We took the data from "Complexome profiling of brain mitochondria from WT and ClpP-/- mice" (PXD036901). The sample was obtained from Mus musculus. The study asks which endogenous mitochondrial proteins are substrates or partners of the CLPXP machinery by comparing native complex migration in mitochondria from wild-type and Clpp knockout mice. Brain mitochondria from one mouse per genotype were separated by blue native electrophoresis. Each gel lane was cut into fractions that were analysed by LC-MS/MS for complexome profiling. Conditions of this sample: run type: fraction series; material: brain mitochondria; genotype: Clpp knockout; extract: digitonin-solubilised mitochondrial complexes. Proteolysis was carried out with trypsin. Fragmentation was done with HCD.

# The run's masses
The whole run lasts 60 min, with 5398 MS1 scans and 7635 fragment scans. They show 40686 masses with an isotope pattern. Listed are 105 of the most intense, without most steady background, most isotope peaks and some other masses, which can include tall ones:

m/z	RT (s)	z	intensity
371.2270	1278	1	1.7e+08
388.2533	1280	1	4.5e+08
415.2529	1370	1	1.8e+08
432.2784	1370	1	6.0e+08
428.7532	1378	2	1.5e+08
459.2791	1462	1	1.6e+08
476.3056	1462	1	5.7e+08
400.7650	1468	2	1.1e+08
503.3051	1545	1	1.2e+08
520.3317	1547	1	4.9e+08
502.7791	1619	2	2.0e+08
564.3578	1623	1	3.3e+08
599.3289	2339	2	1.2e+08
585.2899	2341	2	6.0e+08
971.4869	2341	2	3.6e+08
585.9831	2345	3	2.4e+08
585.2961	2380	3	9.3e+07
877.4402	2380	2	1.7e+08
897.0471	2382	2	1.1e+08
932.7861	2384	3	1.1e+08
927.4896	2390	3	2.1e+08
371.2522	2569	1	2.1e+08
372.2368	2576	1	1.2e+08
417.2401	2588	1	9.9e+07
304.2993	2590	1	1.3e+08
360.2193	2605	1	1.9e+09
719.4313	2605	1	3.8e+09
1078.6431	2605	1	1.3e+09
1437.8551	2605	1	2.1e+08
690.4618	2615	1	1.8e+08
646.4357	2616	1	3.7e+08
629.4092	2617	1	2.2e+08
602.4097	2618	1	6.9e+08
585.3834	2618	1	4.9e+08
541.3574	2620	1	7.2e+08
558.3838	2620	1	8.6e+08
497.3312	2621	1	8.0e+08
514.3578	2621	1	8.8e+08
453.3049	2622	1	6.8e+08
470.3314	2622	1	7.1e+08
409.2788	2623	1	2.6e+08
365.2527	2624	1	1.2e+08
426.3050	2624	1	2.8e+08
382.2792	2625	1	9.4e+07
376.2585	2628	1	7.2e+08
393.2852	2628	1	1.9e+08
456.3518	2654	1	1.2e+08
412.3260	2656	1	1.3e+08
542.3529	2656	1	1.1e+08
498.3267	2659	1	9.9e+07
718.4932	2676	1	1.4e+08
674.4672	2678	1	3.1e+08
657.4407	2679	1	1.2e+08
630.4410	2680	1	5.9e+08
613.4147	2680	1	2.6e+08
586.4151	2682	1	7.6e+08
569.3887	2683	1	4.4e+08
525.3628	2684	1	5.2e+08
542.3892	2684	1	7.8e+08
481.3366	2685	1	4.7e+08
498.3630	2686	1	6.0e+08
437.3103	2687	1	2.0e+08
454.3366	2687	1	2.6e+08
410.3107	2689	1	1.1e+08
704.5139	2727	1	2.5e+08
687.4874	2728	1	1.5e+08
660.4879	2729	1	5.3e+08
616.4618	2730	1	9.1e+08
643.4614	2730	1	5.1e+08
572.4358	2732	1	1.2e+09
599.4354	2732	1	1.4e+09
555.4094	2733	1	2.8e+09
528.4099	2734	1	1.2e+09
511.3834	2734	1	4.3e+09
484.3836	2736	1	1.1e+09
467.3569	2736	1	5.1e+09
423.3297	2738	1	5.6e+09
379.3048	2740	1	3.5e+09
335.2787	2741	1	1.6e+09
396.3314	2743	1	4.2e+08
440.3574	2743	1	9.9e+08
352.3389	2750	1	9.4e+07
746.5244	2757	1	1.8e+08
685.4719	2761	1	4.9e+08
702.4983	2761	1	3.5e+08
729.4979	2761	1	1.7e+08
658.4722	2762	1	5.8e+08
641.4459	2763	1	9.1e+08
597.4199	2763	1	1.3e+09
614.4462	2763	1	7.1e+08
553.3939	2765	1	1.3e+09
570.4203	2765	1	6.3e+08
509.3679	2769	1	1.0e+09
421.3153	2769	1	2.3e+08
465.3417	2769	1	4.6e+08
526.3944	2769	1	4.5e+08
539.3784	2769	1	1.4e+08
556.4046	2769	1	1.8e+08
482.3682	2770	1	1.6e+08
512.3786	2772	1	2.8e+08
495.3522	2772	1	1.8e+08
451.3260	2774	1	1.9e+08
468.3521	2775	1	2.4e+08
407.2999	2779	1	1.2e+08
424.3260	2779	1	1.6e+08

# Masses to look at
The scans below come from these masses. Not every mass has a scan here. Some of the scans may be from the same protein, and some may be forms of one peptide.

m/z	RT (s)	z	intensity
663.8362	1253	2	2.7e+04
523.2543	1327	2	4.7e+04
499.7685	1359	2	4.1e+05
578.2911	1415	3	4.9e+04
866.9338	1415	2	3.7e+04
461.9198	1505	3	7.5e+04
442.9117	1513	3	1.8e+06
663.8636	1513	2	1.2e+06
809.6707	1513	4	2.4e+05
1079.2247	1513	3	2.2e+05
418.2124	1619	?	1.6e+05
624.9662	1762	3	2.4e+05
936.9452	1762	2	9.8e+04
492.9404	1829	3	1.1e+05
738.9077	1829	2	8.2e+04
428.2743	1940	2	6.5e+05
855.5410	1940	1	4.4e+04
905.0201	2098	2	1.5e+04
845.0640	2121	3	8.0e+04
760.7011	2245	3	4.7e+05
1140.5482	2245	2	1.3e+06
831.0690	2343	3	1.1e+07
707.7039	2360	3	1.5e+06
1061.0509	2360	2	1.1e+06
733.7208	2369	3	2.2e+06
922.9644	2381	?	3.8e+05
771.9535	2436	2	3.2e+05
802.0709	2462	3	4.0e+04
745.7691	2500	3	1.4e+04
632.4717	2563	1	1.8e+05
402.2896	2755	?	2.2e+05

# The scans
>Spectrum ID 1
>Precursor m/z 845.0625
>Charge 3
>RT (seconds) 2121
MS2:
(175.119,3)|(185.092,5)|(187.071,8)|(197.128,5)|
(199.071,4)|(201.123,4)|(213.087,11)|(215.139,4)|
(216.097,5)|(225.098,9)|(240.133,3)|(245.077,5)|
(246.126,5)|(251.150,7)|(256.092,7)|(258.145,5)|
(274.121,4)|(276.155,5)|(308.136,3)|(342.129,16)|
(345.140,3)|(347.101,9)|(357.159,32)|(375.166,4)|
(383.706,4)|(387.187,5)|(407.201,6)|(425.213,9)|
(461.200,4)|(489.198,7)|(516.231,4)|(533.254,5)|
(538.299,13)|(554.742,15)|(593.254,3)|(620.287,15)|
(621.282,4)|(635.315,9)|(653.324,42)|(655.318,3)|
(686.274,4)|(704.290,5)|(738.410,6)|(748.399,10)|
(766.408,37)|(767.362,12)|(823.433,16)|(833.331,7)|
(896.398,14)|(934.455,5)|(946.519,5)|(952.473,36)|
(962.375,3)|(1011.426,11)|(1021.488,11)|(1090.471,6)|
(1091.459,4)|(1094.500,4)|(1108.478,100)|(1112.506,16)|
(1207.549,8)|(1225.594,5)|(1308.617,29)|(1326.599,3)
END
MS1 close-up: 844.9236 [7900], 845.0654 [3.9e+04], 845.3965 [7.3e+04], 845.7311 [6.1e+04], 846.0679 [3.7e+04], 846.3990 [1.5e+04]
Sequence: HSTVLDIGEC(+57.02)LTVPDEFSQEEK
Match probability: 0.99
Fragment annotation:
185.092 → internal-PD-CO
187.071 → internal-GE
197.128 → internal-VP
201.123 → internal-TV
213.087 → internal-PD
215.139 → internal-LT
216.097 → internal-SQ
225.098 → b2
245.077 → internal-DE
246.126 → internal-C(+57.02)L-CO
258.145 → y2-H2O
274.121 → internal-C(+57.02)L
276.155 → y2
308.136 → b3-H2O
342.129 → internal-PDE
345.140 → internal-SQE
347.101 → internal-GEC(+57.02)
357.159 → internal-C(+57.02)LT-H2O
375.166 → internal-C(+57.02)LT
383.706 → b7^2+
387.187 → y3-H2O
407.201 → b4-H2O
425.213 → b4
489.198 → internal-PDEF
516.231 → y4-NH3
533.254 → y4
538.299 → b5
554.742 → y9^2+
620.287 → y5
635.315 → b6-H2O
653.324 → b6
704.290 → internal-PDEFSQ
738.410 → a7
748.399 → b7-H2O
766.408 → b7
767.362 → y6
823.433 → b8
896.398 → y7
934.455 → b9-H2O
952.473 → b9
1011.426 → y8
1090.471 → y9-H2O
1091.459 → y9-NH3
1094.500 → b10-H2O
1108.478 → y9
1112.506 → b10
1207.549 → y10
1225.594 → b11

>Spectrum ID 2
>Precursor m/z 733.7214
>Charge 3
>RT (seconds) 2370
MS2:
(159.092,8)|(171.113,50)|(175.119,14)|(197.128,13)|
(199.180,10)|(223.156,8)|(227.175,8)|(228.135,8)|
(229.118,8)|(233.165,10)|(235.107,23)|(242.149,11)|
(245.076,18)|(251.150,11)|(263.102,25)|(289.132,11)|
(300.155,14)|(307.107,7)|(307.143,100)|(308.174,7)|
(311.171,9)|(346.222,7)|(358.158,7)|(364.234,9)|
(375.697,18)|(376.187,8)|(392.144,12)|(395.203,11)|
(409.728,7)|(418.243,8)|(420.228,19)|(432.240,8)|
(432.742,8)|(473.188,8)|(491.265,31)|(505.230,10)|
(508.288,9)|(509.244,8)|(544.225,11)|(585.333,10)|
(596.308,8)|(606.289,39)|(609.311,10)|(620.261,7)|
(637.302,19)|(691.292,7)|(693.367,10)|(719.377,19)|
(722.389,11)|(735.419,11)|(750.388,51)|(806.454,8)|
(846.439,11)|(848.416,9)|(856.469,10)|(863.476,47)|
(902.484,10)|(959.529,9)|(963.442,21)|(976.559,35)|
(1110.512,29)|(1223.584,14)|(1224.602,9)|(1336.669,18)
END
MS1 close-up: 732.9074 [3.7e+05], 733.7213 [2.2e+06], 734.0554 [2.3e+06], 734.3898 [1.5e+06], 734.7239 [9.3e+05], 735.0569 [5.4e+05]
Sequence: LGANSGLHIIIFDEIDAIC(+57.02)K
Match probability: 0.95
Fragment annotation:
171.113 → b2
199.180 → internal-II-CO
223.156 → internal-LH-CO
227.175 → internal-II
229.118 → internal-ID
235.107 → internal-FD-CO
242.149 → b3
245.076 → internal-DE
251.150 → internal-LH
263.102 → internal-FD
289.132 → y2-H2O
300.155 → internal-IDA
307.143 → y2
358.158 → internal-DEI
364.234 → internal-LHI
375.697 → b8^2+
376.187 → internal-IFD
392.144 → internal-FDE
395.203 → internal-SGLH
420.228 → y3
432.240 → b9^2+
432.742 → b9^2+ isotope
473.188 → internal-DEID
491.265 → y4
505.230 → internal-IFDE
596.308 → b7-NH3
606.289 → y5
719.377 → y6
722.389 → a8
750.388 → b8
846.439 → b9-NH3
848.416 → y7
863.476 → b9
959.529 → b10-NH3
963.442 → y8
976.559 → b10
1110.512 → y9
1223.584 → y10
1336.669 → y11

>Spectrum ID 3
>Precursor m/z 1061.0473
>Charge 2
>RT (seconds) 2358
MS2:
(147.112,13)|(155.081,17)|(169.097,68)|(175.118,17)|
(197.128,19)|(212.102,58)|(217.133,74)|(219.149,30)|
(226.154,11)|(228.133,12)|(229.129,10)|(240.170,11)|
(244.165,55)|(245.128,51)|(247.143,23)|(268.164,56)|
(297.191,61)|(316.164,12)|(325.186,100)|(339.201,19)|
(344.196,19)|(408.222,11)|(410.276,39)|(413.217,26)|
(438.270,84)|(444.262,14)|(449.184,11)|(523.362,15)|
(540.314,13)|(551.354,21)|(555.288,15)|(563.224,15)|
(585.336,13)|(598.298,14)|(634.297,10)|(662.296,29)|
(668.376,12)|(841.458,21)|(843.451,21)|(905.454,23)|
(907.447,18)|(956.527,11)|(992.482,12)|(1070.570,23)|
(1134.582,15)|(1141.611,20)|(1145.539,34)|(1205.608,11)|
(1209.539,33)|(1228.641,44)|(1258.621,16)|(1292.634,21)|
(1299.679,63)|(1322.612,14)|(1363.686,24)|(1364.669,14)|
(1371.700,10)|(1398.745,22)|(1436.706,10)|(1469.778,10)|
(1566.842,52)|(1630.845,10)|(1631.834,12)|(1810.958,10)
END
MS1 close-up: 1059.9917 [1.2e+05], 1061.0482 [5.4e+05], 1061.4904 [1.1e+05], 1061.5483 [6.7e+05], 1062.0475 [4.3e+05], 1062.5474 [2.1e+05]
Sequence: FVPFPAVASANIC(+57.02)NVVLM(+15.99)R
Match probability: 0.90
Fragment annotation:
175.118 → y1
219.149 → a2
229.129 → b2-H2O
247.143 → b2
344.196 → b3
843.451 → y7-CH4SO
907.447 → y7
956.527 → y8-CH4SO
1070.570 → y9-CH4SO
1134.582 → y9
1141.611 → y10-CH4SO
1205.608 → y10
1228.641 → y11-CH4SO
1292.634 → y11
1299.679 → y12-CH4SO
1363.686 → y12
1398.745 → y13-CH4SO
1469.778 → y14-CH4SO
1566.842 → y15-CH4SO
1630.845 → y15
1810.958 → y17-CH4SO
Further peaks fit a co-eluting peptide: LTFPGGLLIGC(+57.02)SPGFM(+15.99)NVPK [z=2] - y1 147.112, y2 244.165, y8 905.454, y9 992.482, y11 1209.539, y12 1322.612

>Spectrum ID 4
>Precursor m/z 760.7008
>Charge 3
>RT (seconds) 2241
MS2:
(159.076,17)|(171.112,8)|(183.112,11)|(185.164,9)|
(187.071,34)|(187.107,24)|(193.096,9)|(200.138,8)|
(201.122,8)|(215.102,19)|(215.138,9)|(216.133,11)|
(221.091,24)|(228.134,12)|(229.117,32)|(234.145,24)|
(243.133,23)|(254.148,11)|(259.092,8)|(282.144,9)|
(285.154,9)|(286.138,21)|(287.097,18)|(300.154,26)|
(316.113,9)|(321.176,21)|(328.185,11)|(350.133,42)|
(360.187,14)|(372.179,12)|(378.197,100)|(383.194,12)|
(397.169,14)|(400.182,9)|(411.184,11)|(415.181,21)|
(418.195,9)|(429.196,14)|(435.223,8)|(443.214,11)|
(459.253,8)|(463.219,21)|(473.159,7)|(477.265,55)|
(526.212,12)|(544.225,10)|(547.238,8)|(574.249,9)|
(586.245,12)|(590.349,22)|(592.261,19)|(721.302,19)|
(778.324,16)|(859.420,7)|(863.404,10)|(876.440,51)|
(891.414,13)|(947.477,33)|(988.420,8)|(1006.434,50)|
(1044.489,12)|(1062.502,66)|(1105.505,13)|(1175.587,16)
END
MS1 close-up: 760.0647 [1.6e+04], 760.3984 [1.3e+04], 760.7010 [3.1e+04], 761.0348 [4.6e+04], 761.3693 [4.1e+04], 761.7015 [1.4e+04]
Sequence: YGELEEGIDVLDADGNLVGSSK
Match probability: 0.99
Fragment annotation:
159.076 → internal-GE-CO
171.112 → internal-GI
187.071 → internal-GE
187.107 → internal-DV-CO
193.096 → a2
200.138 → internal-NL-CO
201.122 → internal-ID-CO
215.102 → internal-DV
215.138 → internal-EL-CO
216.133 → y2-H2O
221.091 → b2
228.134 → internal-NL
229.117 → internal-ID
234.145 → y2
243.133 → internal-EL
259.092 → internal-EE
282.144 → internal-GEL-H2O
285.154 → internal-GNL
286.138 → internal-GID
287.097 → internal-DGN
300.154 → internal-GEL
316.113 → internal-EEG
321.176 → y3
328.185 → internal-IDV
350.133 → b3
360.187 → y4-H2O
372.179 → internal-ELE
378.197 → y4
400.182 → internal-DGNL
415.181 → internal-EGID
429.196 → internal-GELE
435.223 → a4
443.214 → internal-DVLD
459.253 → y5-H2O
463.219 → b4
477.265 → y5
574.249 → b5-H2O
590.349 → y6
592.261 → b5
721.302 → b6
778.324 → b7
859.420 → y9-NH3
876.440 → y9
891.414 → b8
947.477 → y10
988.420 → b9-H2O
1006.434 → b9
1044.489 → y11-H2O
1062.502 → y11
1105.505 → b10
1175.587 → y12

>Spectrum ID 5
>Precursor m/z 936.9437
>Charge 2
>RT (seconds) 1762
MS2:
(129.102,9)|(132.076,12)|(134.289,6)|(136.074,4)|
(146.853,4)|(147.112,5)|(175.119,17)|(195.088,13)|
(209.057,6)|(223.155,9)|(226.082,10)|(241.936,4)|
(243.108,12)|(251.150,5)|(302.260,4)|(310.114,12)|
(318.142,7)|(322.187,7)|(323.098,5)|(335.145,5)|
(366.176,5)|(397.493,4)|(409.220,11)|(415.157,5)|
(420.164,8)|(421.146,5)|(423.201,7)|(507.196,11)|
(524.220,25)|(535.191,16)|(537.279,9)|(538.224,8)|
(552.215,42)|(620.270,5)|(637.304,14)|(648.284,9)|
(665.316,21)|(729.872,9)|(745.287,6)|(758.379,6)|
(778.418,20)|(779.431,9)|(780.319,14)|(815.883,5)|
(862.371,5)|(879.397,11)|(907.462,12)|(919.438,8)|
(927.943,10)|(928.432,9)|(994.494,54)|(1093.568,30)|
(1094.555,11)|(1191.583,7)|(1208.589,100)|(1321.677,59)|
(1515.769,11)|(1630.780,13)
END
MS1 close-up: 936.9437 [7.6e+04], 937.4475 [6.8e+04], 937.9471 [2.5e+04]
Sequence: NQDGHIDVSEIQQSFR
Match probability: 0.99
Fragment annotation:
175.119 → y1
195.088 → internal-GH
223.155 → internal-HI-CO
226.082 → b2-NH3
243.108 → b2
251.150 → internal-HI
310.114 → internal-DGH
322.187 → y2
366.176 → internal-HID
409.220 → y3
415.157 → b4
423.201 → internal-DGHI
524.220 → a5
535.191 → b5-NH3
537.279 → y4
552.215 → b5
729.872 → y12^2+
758.379 → y13^2+
778.418 → y6
780.319 → b7
815.883 → y14^2+
862.371 → b8-NH3
879.397 → b8
907.462 → y7
927.943 → parent-H2O^2+
928.432 → parent-NH3^2+
994.494 → y8
1093.568 → y9
1208.589 → y10
1321.677 → y11
1515.769 → y13
1630.780 → y14

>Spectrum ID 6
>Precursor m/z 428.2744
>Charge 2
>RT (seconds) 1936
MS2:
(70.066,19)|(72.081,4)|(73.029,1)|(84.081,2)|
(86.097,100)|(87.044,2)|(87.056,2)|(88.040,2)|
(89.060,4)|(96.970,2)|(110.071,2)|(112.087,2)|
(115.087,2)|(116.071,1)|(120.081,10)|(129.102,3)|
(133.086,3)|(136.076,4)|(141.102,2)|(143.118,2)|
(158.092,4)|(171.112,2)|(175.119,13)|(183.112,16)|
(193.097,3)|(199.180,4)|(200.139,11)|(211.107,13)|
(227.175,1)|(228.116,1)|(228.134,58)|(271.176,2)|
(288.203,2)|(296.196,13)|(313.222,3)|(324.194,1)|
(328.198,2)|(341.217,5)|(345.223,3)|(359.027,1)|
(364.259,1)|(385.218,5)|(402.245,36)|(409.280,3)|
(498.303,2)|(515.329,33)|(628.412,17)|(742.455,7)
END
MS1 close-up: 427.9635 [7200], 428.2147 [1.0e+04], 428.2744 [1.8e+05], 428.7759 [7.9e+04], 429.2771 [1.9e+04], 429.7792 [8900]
Sequence: LNILGGLR
Match probability: 0.99
Fragment annotation:
86.097 → L/I immonium
87.056 → N immonium
112.087 → R-NH3 immonium
143.118 → internal-LG-CO
158.092 → y1-NH3
171.112 → internal-LG
175.119 → y1
199.180 → internal-IL-CO
200.139 → a2
211.107 → b2-NH3
227.175 → internal-IL
228.134 → b2
271.176 → y2-NH3
288.203 → y2
313.222 → a3
324.194 → b3-NH3
328.198 → y3-NH3
341.217 → b3
345.223 → y3
385.218 → y4-NH3
402.245 → y4
498.303 → y5-NH3
515.329 → y5
628.412 → y6
742.455 → y7

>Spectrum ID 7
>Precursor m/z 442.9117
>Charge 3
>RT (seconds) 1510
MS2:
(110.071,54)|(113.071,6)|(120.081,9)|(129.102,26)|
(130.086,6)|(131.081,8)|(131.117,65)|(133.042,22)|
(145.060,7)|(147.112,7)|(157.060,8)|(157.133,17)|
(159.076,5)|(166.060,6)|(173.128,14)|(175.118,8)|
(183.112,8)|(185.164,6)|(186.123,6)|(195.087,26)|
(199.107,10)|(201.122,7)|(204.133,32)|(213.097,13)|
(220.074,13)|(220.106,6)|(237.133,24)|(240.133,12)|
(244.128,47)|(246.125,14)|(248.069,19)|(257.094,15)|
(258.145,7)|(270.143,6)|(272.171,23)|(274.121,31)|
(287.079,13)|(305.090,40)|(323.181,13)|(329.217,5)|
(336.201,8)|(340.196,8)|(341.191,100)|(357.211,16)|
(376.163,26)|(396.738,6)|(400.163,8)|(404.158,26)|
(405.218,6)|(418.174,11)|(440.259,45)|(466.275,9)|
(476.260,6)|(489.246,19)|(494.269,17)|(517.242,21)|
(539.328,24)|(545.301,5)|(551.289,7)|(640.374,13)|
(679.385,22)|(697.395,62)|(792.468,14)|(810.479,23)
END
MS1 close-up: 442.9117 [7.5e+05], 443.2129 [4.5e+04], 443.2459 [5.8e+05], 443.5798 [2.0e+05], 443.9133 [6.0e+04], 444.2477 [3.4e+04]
Sequence: LC(+57.02)SGVLGTVVHGK
Match probability: 0.99
Fragment annotation:
110.071 → H immonium
129.102 → y1-H2O
130.086 → y1-NH3
131.081 → internal-GT-CO
133.042 → C(cam) immonium
145.060 → internal-SG
147.112 → y1
159.076 → internal-GT
173.128 → internal-TV-CO
183.112 → internal-TV-H2O
186.123 → y2-H2O
195.087 → internal-HG
201.122 → internal-TV
204.133 → y2
220.074 → internal-C(+57.02)S-CO
237.133 → internal-VH
240.133 → internal-GTV-H2O
244.128 → internal-SGV
246.125 → a2
248.069 → internal-C(+57.02)S
258.145 → internal-GTV
274.121 → b2
287.079 → internal-C(+57.02)SG-H2O
305.090 → internal-C(+57.02)SG
323.181 → y3-H2O
336.201 → internal-VVH
340.196 → y7-H2O^2+
341.191 → y3
357.211 → internal-SGVL
396.738 → y8-H2O^2+
400.163 → b4-H2O
404.158 → internal-C(+57.02)SGV
405.218 → y12^3+
418.174 → b4
440.259 → y4
489.246 → a5
517.242 → b5
539.328 → y5
640.374 → y6
679.385 → y7-H2O
697.395 → y7
792.468 → y8-H2O
810.479 → y8

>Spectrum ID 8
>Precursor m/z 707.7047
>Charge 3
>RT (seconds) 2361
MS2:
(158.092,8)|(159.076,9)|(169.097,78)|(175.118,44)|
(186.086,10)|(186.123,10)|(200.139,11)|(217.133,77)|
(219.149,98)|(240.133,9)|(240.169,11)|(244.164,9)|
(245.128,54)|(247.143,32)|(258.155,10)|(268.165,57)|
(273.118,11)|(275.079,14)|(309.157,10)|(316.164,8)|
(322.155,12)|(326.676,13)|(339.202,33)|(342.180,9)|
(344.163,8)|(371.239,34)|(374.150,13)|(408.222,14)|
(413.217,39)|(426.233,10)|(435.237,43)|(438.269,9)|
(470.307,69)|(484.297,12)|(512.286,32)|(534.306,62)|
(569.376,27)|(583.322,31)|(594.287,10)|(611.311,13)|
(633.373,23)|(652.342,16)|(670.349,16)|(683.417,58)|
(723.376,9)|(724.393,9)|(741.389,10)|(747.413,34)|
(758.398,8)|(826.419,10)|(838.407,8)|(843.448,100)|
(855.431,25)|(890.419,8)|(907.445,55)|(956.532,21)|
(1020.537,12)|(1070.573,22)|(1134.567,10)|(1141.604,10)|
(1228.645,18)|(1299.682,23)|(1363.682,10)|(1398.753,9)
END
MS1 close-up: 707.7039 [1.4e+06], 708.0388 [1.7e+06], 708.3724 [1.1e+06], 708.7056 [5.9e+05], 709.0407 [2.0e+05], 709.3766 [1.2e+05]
The same neutral mass as scan 3, at another charge and at about the same time. The peaks in common include that scan's b2, y1, y7, y9 and y12.
Sequence: FVPFPAVASANIC(+57.02)NVVLM(+15.99)R
Match probability: 0.99
Fragment annotation:
158.092 → y1-NH3
175.118 → y1
219.149 → a2
247.143 → b2
258.155 → y2-CH4SO
268.165 → internal-PAV
273.118 → internal-SAN
316.164 → internal-FPA
322.155 → y2
339.202 → internal-PAVA
342.180 → internal-PFP
371.239 → y3-CH4SO
374.150 → internal-C(+57.02)NV
413.217 → internal-PFPA
426.233 → internal-PAVAS
435.237 → y3
470.307 → y4-CH4SO
512.286 → internal-PFPAV
534.306 → y4
569.376 → y5-CH4SO
583.322 → internal-PFPAVA
633.373 → y5
683.417 → y6-CH4SO
747.413 → y6
758.398 → y14-H2O^2+
843.448 → y7-CH4SO
890.419 → y7-NH3
907.445 → y7
956.532 → y8-CH4SO
1020.537 → y8
1070.573 → y9-CH4SO
1134.567 → y9
1141.604 → y10-CH4SO
1228.645 → y11-CH4SO
1299.682 → y12-CH4SO
1363.682 → y12
1398.753 → y13-CH4SO

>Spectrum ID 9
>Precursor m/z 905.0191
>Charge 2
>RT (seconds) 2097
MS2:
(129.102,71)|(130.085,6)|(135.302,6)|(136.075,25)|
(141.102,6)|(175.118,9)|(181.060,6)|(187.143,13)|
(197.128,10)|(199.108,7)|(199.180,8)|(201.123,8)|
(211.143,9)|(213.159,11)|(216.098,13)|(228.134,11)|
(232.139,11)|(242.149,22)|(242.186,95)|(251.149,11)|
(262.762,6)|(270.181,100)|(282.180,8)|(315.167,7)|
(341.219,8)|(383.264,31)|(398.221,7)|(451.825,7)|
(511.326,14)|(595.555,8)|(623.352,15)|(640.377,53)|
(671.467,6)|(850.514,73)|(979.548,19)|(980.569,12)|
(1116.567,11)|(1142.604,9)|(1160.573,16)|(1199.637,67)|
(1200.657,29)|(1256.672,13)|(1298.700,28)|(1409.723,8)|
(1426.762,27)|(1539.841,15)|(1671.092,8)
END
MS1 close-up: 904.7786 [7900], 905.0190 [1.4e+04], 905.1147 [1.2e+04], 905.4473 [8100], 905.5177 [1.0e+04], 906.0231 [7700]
Sequence: (+57.02)-VLIQVGYEPLPPTIGR
Match probability: 0.65
Fragment annotation:
129.102 → a1
136.075 → Y immonium
175.118 → y1
199.108 → internal-PT
211.143 → internal-PL
228.134 → internal-QV
232.139 → y2
242.149 → internal-IQ
242.186 → a2
270.181 → b2
341.219 → internal-IQV
383.264 → b3
511.326 → b4
623.352 → y6-NH3
640.377 → y6
850.514 → y8
979.548 → y9
1142.604 → y10
1199.637 → y11
1298.700 → y12
1409.723 → y13-NH3
1426.762 → y13
1539.841 → y14

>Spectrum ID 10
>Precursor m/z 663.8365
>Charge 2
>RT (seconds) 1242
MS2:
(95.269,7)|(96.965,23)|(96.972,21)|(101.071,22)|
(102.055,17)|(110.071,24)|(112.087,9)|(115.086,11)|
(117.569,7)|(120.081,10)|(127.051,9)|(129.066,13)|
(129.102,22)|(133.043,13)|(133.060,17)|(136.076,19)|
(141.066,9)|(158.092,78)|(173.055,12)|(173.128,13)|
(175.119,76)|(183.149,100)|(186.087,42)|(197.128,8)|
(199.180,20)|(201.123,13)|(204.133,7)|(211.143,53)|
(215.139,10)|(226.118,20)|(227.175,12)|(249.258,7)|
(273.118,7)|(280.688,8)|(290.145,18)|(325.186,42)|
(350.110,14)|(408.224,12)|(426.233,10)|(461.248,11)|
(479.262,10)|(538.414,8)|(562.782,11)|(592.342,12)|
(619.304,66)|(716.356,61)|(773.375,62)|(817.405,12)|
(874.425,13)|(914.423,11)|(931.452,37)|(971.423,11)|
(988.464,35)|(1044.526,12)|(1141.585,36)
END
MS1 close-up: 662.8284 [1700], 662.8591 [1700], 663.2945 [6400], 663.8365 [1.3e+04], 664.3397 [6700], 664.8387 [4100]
Sequence: unidentified

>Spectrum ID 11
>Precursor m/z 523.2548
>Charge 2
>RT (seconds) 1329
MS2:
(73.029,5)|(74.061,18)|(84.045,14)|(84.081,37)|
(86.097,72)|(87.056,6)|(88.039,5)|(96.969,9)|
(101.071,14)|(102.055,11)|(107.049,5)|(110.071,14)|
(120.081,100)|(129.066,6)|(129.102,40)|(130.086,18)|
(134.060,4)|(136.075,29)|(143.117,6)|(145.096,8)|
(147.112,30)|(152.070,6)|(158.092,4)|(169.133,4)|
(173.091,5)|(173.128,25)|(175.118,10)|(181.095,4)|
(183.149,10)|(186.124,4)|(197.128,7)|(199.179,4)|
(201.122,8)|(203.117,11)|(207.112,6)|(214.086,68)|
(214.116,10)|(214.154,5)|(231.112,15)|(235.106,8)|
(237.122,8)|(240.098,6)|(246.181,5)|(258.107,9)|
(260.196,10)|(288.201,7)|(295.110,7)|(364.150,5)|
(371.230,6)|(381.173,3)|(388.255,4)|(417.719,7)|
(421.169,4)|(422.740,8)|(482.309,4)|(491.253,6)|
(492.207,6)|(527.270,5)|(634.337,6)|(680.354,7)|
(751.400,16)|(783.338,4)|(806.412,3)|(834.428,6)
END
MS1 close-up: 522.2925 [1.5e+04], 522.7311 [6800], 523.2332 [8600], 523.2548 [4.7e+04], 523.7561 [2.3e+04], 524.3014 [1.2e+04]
Sequence: FM(+15.99)AYEQIK
Match probability: 0.99
Fragment annotation:
84.045 → E-H2O immonium
84.081 → K-NH3 immonium
86.097 → L/I immonium
101.071 → Q immonium
102.055 → E immonium
120.081 → F immonium
129.102 → y1-H2O
130.086 → y1-NH3
136.075 → Y immonium
147.112 → y1
231.112 → b2-CH4SO
260.196 → y2
295.110 → b2
364.150 → internal-AYE
371.230 → y3-NH3
388.255 → y3
421.169 → internal-YEQ
491.253 → parent-CH4SO^2+
492.207 → internal-AYEQ
680.354 → y5
751.400 → y6
834.428 → y7-CH4SO

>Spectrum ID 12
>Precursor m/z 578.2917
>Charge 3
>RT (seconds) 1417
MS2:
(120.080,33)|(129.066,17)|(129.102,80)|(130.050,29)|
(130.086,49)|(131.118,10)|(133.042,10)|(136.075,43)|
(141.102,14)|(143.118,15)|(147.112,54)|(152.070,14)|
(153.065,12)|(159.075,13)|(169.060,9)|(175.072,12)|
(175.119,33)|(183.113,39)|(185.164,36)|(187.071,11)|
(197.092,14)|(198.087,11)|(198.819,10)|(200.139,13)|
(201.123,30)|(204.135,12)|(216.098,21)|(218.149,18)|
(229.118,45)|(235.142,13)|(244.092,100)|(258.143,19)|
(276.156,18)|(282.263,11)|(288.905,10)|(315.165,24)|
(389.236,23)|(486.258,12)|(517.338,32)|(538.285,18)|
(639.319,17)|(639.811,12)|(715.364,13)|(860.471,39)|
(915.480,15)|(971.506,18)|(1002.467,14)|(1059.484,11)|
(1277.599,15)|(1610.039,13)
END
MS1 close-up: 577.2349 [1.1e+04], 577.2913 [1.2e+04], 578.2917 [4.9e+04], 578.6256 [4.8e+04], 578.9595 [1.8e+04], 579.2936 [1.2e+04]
Sequence: GGEVLDSSQDDIKLEK
Match probability: 0.99
Fragment annotation:
129.102 → y1-H2O
130.086 → y1-NH3
147.112 → y1
216.098 → a3
244.092 → b3
258.143 → y2-H2O
276.156 → y2
389.236 → y3
486.258 → y8-NH3^2+
517.338 → y4
538.285 → y9^2+
639.319 → y11^2+
860.471 → y7
971.506 → y8-NH3
1277.599 → y11

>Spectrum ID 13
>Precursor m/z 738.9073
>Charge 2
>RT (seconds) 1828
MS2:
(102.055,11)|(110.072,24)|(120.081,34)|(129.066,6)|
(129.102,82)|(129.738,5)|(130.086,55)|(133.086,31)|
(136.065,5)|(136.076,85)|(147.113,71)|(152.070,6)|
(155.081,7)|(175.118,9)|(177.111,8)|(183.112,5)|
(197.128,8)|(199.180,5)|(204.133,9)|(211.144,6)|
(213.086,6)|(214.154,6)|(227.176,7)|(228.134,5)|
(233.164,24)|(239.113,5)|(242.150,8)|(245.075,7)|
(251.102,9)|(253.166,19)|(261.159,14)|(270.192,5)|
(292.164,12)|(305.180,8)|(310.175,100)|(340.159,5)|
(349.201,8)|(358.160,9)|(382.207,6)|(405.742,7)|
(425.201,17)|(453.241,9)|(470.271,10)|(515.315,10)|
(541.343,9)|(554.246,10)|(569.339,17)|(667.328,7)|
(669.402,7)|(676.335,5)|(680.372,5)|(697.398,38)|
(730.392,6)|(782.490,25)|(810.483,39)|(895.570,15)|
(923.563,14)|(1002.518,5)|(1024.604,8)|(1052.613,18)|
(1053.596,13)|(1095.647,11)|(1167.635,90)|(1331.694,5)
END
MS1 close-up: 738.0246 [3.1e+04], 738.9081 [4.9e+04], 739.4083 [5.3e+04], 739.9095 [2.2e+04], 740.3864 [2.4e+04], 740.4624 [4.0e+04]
Sequence: LREAVQLLEDYK
Match probability: 0.99
Fragment annotation:
102.055 → E immonium
129.102 → y1-H2O
130.086 → y1-NH3
136.076 → Y immonium
147.113 → y1
199.180 → internal-LL-CO
214.154 → internal-QL-CO
227.176 → internal-LL
228.134 → internal-VQ
242.150 → internal-QL
245.075 → internal-ED
253.166 → b2-NH3
270.192 → b2
292.164 → y2-H2O
310.175 → y2
349.201 → b6^2+
358.160 → internal-LED
382.207 → b3-NH3
405.742 → b7^2+
425.201 → y3
453.241 → b4-NH3
470.271 → b4
541.343 → a5
554.246 → y4
569.339 → b5
667.328 → y5
669.402 → a6
680.372 → b6-NH3
697.398 → b6
730.392 → parent-NH3^2+
782.490 → a7
810.483 → b7
895.570 → a8
923.563 → b8
1052.613 → b9
1167.635 → b10

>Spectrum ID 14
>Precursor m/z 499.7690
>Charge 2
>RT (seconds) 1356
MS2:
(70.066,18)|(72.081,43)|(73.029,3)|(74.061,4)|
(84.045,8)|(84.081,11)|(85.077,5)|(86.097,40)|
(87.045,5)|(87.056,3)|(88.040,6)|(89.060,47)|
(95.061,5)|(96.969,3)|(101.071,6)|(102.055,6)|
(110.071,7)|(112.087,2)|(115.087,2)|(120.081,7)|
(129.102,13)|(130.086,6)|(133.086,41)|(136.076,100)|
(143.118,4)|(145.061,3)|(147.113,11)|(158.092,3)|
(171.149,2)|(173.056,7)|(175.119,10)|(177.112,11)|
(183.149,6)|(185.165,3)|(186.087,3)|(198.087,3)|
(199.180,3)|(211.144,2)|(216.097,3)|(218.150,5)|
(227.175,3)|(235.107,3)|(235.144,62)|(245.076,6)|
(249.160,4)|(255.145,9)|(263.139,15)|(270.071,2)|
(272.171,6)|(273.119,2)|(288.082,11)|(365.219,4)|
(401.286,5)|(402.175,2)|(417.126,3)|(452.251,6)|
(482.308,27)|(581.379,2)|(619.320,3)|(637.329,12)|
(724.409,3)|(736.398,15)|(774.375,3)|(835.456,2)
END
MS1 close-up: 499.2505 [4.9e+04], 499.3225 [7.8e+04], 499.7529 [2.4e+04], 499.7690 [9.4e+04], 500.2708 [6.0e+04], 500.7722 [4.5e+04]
Sequence: YVVGQSFAK
Match probability: 0.99
Fragment annotation:
72.081 → V immonium
84.045 → Q-NH3 immonium
84.081 → K-NH3 immonium
101.071 → Q immonium
120.081 → F immonium
129.102 → y1-H2O
130.086 → y1-NH3
136.076 → Y immonium
147.113 → y1
158.092 → internal-GQ-CO
186.087 → internal-GQ
198.087 → internal-QS-H2O
216.097 → internal-QS
218.150 → y2
235.107 → internal-SF
235.144 → a2
263.139 → b2
273.119 → internal-GQS
365.219 → y3
452.251 → y4
619.320 → y6-H2O
637.329 → y6
736.398 → y7

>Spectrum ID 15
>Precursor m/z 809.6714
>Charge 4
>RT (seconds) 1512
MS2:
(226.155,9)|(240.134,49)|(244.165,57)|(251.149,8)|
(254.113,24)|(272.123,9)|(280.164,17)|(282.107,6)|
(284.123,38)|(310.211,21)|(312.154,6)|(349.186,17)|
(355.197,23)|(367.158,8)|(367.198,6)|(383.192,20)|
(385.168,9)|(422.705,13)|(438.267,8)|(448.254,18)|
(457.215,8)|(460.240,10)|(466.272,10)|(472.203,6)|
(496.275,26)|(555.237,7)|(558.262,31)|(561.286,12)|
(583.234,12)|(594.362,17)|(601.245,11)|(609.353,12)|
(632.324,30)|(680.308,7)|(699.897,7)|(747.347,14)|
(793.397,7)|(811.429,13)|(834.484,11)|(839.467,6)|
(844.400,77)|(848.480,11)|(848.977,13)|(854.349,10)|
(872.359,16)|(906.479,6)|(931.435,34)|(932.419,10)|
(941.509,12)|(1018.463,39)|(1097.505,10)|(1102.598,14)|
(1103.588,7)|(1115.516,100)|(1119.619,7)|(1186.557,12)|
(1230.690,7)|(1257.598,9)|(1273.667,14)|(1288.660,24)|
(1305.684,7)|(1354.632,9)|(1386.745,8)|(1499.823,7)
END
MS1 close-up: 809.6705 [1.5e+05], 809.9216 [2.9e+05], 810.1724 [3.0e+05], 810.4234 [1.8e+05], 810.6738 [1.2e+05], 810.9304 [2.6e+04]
Sequence: ADPVLLNNHSNLKPAPTVPAAPSSPDATSEPK
Match probability: 0.99
Fragment annotation:
226.155 → y2-H2O
240.134 → internal-PAA
244.165 → y2
254.113 → internal-PSS-H2O
272.123 → internal-PSS
284.123 → b3
310.211 → internal-PVL
312.154 → internal-DPV
355.197 → y3-H2O
367.198 → internal-PAPT
383.192 → b4
385.168 → internal-PDAT
422.705 → y8^2+
457.215 → y9-H2O^2+
460.240 → y4
472.203 → internal-PDATS
496.275 → b5
555.237 → internal-PSSPDA
558.262 → y11^2+
561.286 → y5
601.245 → internal-PDATSE
609.353 → b6
632.324 → y6
747.347 → y7
844.400 → y8
931.435 → y9
941.509 → b18^2+
1018.463 → y10
1097.505 → y11-H2O
1115.516 → y11
1186.557 → y12
1257.598 → y13
1288.660 → b12
1354.632 → y14

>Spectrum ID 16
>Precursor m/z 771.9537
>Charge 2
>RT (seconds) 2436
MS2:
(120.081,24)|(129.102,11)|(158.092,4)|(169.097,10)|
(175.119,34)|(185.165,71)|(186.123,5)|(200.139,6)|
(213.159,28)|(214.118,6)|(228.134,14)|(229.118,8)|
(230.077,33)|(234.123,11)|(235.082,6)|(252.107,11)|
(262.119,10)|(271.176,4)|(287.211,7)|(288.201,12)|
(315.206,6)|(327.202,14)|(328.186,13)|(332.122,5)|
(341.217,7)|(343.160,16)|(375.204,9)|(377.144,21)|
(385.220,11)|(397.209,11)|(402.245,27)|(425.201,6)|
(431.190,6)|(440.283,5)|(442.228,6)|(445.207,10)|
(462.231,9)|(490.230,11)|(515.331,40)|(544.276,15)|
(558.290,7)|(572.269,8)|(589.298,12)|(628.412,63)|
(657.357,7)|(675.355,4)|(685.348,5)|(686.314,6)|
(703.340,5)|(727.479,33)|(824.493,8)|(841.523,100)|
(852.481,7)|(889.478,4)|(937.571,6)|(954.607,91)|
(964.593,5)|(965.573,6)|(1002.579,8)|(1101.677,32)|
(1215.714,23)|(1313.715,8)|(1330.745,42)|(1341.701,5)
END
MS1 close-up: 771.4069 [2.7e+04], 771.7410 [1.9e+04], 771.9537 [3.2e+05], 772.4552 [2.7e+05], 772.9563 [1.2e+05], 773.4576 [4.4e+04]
Sequence: VLDNFLNVLINIR
Match probability: 0.99
Fragment annotation:
120.081 → F immonium
158.092 → y1-NH3
175.119 → y1
185.165 → a2
186.123 → internal-NV-CO
200.139 → internal-LN-CO
213.159 → b2
214.118 → internal-NV
228.134 → internal-LN
229.118 → internal-LD
230.077 → internal-DN
234.123 → internal-NF-CO
262.119 → internal-NF
271.176 → y2-NH3
288.201 → y2
327.202 → internal-LNV
328.186 → b3
341.217 → internal-LIN
343.160 → internal-LDN
375.204 → internal-NFL
377.144 → internal-DNF
385.220 → y3-NH3
402.245 → y3
425.201 → b4-NH3
440.283 → internal-LNVL
442.228 → b4
490.230 → internal-LDNF
515.331 → y4
572.269 → b5-NH3
589.298 → b5
628.412 → y5
657.357 → y11-NH3^2+
685.348 → b6-NH3
727.479 → y6
824.493 → y7-NH3
841.523 → y7
954.607 → y8
1101.677 → y9
1215.714 → y10
1313.715 → y11-NH3
1330.745 → y11

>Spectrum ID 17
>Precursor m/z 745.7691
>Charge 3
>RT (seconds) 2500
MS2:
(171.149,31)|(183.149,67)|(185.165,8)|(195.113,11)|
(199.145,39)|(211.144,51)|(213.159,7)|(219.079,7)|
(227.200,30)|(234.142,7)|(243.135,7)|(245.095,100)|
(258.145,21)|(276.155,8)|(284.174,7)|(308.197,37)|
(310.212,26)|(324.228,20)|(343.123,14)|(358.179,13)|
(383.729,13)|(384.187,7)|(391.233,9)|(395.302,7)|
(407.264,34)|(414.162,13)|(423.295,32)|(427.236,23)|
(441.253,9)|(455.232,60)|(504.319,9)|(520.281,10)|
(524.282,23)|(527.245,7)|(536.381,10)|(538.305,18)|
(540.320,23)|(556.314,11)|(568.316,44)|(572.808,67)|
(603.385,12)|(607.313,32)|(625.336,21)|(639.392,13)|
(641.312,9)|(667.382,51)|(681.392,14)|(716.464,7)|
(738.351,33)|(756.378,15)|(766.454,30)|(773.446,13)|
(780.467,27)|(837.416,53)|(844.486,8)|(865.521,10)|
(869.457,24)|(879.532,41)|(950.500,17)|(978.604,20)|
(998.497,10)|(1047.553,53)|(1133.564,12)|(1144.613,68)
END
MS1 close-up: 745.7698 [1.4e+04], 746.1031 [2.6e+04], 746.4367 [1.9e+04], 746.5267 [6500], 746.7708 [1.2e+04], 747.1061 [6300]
Sequence: VVLPM(+15.99)PILVLPPIVMSMLEK
Match probability: 0.99
Fragment annotation:
171.149 → a2
199.145 → b2
258.145 → y2-H2O
276.155 → y2
308.197 → internal-LPP
310.212 → internal-VLP
324.228 → internal-PIL
358.179 → internal-LPM(+15.99)
407.264 → internal-VLPP
423.295 → internal-PILV
441.253 → internal-PIVM
455.232 → internal-LPM(+15.99)P
520.281 → y4
524.282 → y9^2+
536.381 → internal-PILVL
538.305 → b5-H2O
556.314 → b5
568.316 → internal-PM(+15.99)PIL
572.808 → y10^2+
607.313 → y5
625.336 → internal-PPIVMS
667.382 → internal-PM(+15.99)PILV
738.351 → y6
766.454 → b7
837.416 → y7
879.532 → b8
950.500 → y8
978.604 → b9
1047.553 → y9
1144.613 → y10

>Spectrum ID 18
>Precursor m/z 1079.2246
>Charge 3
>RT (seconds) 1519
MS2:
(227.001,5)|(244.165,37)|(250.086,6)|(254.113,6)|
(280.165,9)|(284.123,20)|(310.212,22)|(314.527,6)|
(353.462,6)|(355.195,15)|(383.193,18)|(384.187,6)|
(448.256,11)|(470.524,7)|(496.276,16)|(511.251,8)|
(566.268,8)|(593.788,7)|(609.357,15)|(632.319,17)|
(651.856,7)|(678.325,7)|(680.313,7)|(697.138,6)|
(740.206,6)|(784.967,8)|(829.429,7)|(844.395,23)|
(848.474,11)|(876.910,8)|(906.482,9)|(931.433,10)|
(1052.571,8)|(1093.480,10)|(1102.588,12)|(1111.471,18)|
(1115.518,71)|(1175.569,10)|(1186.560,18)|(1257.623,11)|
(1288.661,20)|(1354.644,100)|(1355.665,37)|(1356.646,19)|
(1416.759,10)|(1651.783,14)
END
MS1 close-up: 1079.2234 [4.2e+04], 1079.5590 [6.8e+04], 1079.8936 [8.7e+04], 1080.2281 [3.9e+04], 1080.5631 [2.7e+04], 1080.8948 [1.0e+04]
Same neutral mass as scan 15, in a different charge state and at about the same time. Recurring here: scan 15's b12, y2, y6, y8, y9, y11, y12 and y14.
Sequence: ADPVLLNNHSNLKPAPTVPAAPSSPDATSEPK
Match probability: 0.90
Fragment annotation:
244.165 → y2
284.123 → b3
310.212 → internal-PVL
355.195 → y3-H2O
383.193 → b4
496.276 → b5
511.251 → internal-PAAPSS
593.788 → y12^2+
609.357 → b6
632.319 → y6
844.395 → y8
931.433 → y9
1052.571 → b21-NH3^2+
1115.518 → y11
1175.569 → b11
1186.560 → y12
1288.661 → b12
1354.644 → y14
1416.759 → b13

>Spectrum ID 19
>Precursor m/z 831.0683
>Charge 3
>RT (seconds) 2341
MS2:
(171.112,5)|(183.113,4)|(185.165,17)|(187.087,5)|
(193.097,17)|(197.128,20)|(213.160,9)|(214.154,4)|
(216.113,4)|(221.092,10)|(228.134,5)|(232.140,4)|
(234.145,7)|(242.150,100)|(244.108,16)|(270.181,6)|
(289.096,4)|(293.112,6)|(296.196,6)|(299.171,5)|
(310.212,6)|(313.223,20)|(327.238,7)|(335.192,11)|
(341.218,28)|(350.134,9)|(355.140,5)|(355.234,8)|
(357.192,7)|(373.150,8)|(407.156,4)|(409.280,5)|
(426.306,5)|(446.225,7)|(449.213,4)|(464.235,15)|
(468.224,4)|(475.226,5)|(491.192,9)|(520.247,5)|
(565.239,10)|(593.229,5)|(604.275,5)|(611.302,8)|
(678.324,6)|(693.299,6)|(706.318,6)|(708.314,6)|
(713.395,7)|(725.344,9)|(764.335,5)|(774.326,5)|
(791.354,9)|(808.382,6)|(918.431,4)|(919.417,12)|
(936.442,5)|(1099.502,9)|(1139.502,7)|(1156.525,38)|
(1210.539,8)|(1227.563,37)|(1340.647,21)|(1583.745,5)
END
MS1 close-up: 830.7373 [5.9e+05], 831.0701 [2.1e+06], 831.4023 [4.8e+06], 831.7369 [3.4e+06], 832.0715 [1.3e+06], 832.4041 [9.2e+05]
Sequence: no peptide assigned

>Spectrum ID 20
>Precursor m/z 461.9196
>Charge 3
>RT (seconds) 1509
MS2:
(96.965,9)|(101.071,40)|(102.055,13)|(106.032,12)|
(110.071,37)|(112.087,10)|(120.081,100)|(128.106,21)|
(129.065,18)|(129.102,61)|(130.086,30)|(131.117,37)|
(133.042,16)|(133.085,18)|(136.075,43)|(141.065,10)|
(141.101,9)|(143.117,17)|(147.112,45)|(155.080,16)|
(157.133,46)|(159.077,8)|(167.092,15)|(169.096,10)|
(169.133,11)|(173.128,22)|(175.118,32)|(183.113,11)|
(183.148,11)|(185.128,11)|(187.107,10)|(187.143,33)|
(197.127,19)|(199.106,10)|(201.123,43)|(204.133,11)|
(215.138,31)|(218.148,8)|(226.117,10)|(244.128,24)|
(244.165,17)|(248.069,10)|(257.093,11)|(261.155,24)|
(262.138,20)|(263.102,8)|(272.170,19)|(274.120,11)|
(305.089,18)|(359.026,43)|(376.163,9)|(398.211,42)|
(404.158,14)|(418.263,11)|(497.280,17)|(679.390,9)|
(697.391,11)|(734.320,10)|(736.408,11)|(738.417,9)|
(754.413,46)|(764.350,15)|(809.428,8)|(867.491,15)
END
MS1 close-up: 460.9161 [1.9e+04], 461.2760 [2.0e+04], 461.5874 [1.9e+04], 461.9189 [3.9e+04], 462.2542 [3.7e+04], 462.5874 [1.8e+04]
Against scan 7, the neutral mass is about 57.02 Da heavier. The peaks in common include scan 7's b2, y1 and y2. Shifted by that mass: that scan's y3 to 398.211, y4 to 497.280, y6 to 697.391, y7 to 754.413, y8 to 867.491.
Sequence: LC(+57.02)SGVLGTVVH(+57.02)GK
Match probability: 0.70
Fragment annotation:
110.071 → H immonium
129.102 → y1-H2O
130.086 → y1-NH3
133.042 → C(cam) immonium
147.112 → y1
187.107 → y2-NH3
204.133 → y2
226.117 → internal-SGV-H2O
244.128 → internal-SGV
274.120 → b2
305.089 → internal-C(+57.02)SG
398.211 → y3
404.158 → internal-C(+57.02)SGV
497.280 → y4
679.390 → y6-H2O
697.391 → y6
736.408 → y7-H2O
754.413 → y7
867.491 → y8

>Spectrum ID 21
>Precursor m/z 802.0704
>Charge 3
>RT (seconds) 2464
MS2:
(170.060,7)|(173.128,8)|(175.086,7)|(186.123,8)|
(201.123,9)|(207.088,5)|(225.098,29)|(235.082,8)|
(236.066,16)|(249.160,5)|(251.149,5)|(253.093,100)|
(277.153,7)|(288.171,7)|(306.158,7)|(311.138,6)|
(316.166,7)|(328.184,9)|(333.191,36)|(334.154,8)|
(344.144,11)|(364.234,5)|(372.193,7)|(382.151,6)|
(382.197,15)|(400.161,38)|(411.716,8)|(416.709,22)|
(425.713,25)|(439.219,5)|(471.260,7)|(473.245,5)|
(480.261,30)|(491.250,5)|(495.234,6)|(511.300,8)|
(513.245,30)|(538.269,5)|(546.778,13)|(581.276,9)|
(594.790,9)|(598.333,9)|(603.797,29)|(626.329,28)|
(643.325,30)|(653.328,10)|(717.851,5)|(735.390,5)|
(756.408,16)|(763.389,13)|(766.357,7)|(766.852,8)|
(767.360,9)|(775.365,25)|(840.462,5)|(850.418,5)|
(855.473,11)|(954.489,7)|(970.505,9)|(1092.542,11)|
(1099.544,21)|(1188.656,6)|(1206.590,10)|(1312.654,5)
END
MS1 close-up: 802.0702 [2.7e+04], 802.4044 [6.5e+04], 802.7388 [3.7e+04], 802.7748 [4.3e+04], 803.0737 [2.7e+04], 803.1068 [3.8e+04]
Sequence: DHFLLHSLENVEDVLYFWK
Match probability: 0.99
Fragment annotation:
173.128 → internal-SL-CO
201.123 → internal-SL
225.098 → a2
235.082 → b2-H2O
249.160 → internal-LY-CO
251.149 → internal-LH
253.093 → b2
277.153 → internal-LY
306.158 → internal-FW-CO
311.138 → internal-YF
316.166 → y2-NH3
328.184 → internal-DVL
333.191 → y2
334.154 → internal-FW
344.144 → internal-VED
364.234 → internal-LLH
382.151 → b3-H2O
382.197 → b6^2+
400.161 → b3
416.709 → b7-H2O^2+
425.713 → b7^2+
473.245 → b8-H2O^2+
480.261 → y3
491.250 → internal-DVLY
495.234 → b4-H2O
511.300 → internal-HFLL
513.245 → b4
546.778 → b9^2+
594.790 → b10-H2O^2+
598.333 → a5
603.797 → b10^2+
626.329 → b5
643.325 → y4
653.328 → b11^2+
717.851 → b12^2+
735.390 → a6
756.408 → y5
763.389 → b6
766.357 → b13-H2O^2+
766.852 → b13-NH3^2+
767.360 → b13-NH3^2+ isotope
775.365 → b13^2+
850.418 → b7
855.473 → y6
970.505 → y7
1092.542 → b9
1099.544 → y8
1206.590 → b10
1312.654 → y10

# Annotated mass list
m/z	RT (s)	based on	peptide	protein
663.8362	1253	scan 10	unlabelled	-
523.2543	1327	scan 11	FM(+15.99)AYEQIK	Slc25a23
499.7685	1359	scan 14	YVVGQSFAK	Clpx
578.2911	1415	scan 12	GGEVLDSSQDDIKLEK	Clpx
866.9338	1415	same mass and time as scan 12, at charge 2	GGEVLDSSQDDIKLEK	Clpx
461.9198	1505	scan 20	LC(+57.02)SGVLGTVVH(+57.02)GK (uncertain)	Mtch2, if the peptide is right
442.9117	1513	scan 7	LC(+57.02)SGVLGTVVHGK	Mtch2
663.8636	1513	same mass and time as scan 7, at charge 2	LC(+57.02)SGVLGTVVHGK	Mtch2
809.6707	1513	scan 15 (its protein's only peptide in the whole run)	ADPVLLNNHSNLKPAPTVPAAPSSPDATSEPK	Cend1 (rests on one peptide)
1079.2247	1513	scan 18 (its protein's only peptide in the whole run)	ADPVLLNNHSNLKPAPTVPAAPSSPDATSEPK	Cend1 (rests on one peptide)
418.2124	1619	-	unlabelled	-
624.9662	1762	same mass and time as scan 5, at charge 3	NQDGHIDVSEIQQSFR	Slc25a23
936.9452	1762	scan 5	NQDGHIDVSEIQQSFR	Slc25a23
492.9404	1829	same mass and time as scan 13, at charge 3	LREAVQLLEDYK	Sfxn5
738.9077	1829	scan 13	LREAVQLLEDYK	Sfxn5
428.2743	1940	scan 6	LNILGGLR	Slc25a23
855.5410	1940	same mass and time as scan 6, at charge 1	LNILGGLR	Slc25a23
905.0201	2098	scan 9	(+57.02)-VLIQVGYEPLPPTIGR (uncertain)	Mtch2, if the peptide is right
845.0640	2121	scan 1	HSTVLDIGEC(+57.02)LTVPDEFSQEEK	Slc25a23
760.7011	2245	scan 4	YGELEEGIDVLDADGNLVGSSK	Sfxn5
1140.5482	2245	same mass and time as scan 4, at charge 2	YGELEEGIDVLDADGNLVGSSK	Sfxn5
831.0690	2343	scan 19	unlabelled	-
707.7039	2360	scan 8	FVPFPAVASANIC(+57.02)NVVLM(+15.99)R	Sfxn5
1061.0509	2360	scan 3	FVPFPAVASANIC(+57.02)NVVLM(+15.99)R	Sfxn5
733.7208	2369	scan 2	LGANSGLHIIIFDEIDAIC(+57.02)K	Nsf
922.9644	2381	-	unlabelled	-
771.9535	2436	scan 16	VLDNFLNVLINIR	Pdk3
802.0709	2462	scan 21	DHFLLHSLENVEDVLYFWK	Slc25a23
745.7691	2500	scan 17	VVLPM(+15.99)PILVLPPIVMSMLEK	Sfxn5
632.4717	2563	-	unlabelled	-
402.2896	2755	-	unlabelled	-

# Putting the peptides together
- Scans 1, 5, 6, 11 and 21: 5 peptides of Mitochondrial adenyl nucleotide antiporter SLC25A23 (Slc25a23, Q6GQS1). These scans cover residues 91-106, 139-179, 222-229 and 259-266 of its 467 residues.
- Scans 3, 4, 8, 13 and 17: 4 peptides of Sideroflexin-5 (Sfxn5, Q925N0). These scans cover residues 62-73, 204-244 and 259-278 of its 342 residues.
- Scans 12 and 14: 2 peptides of ATP-dependent clpX-like chaperone, mitochondrial (Clpx, Q9JHS4). These scans cover residues 180-188 and 272-287 of its 634 residues.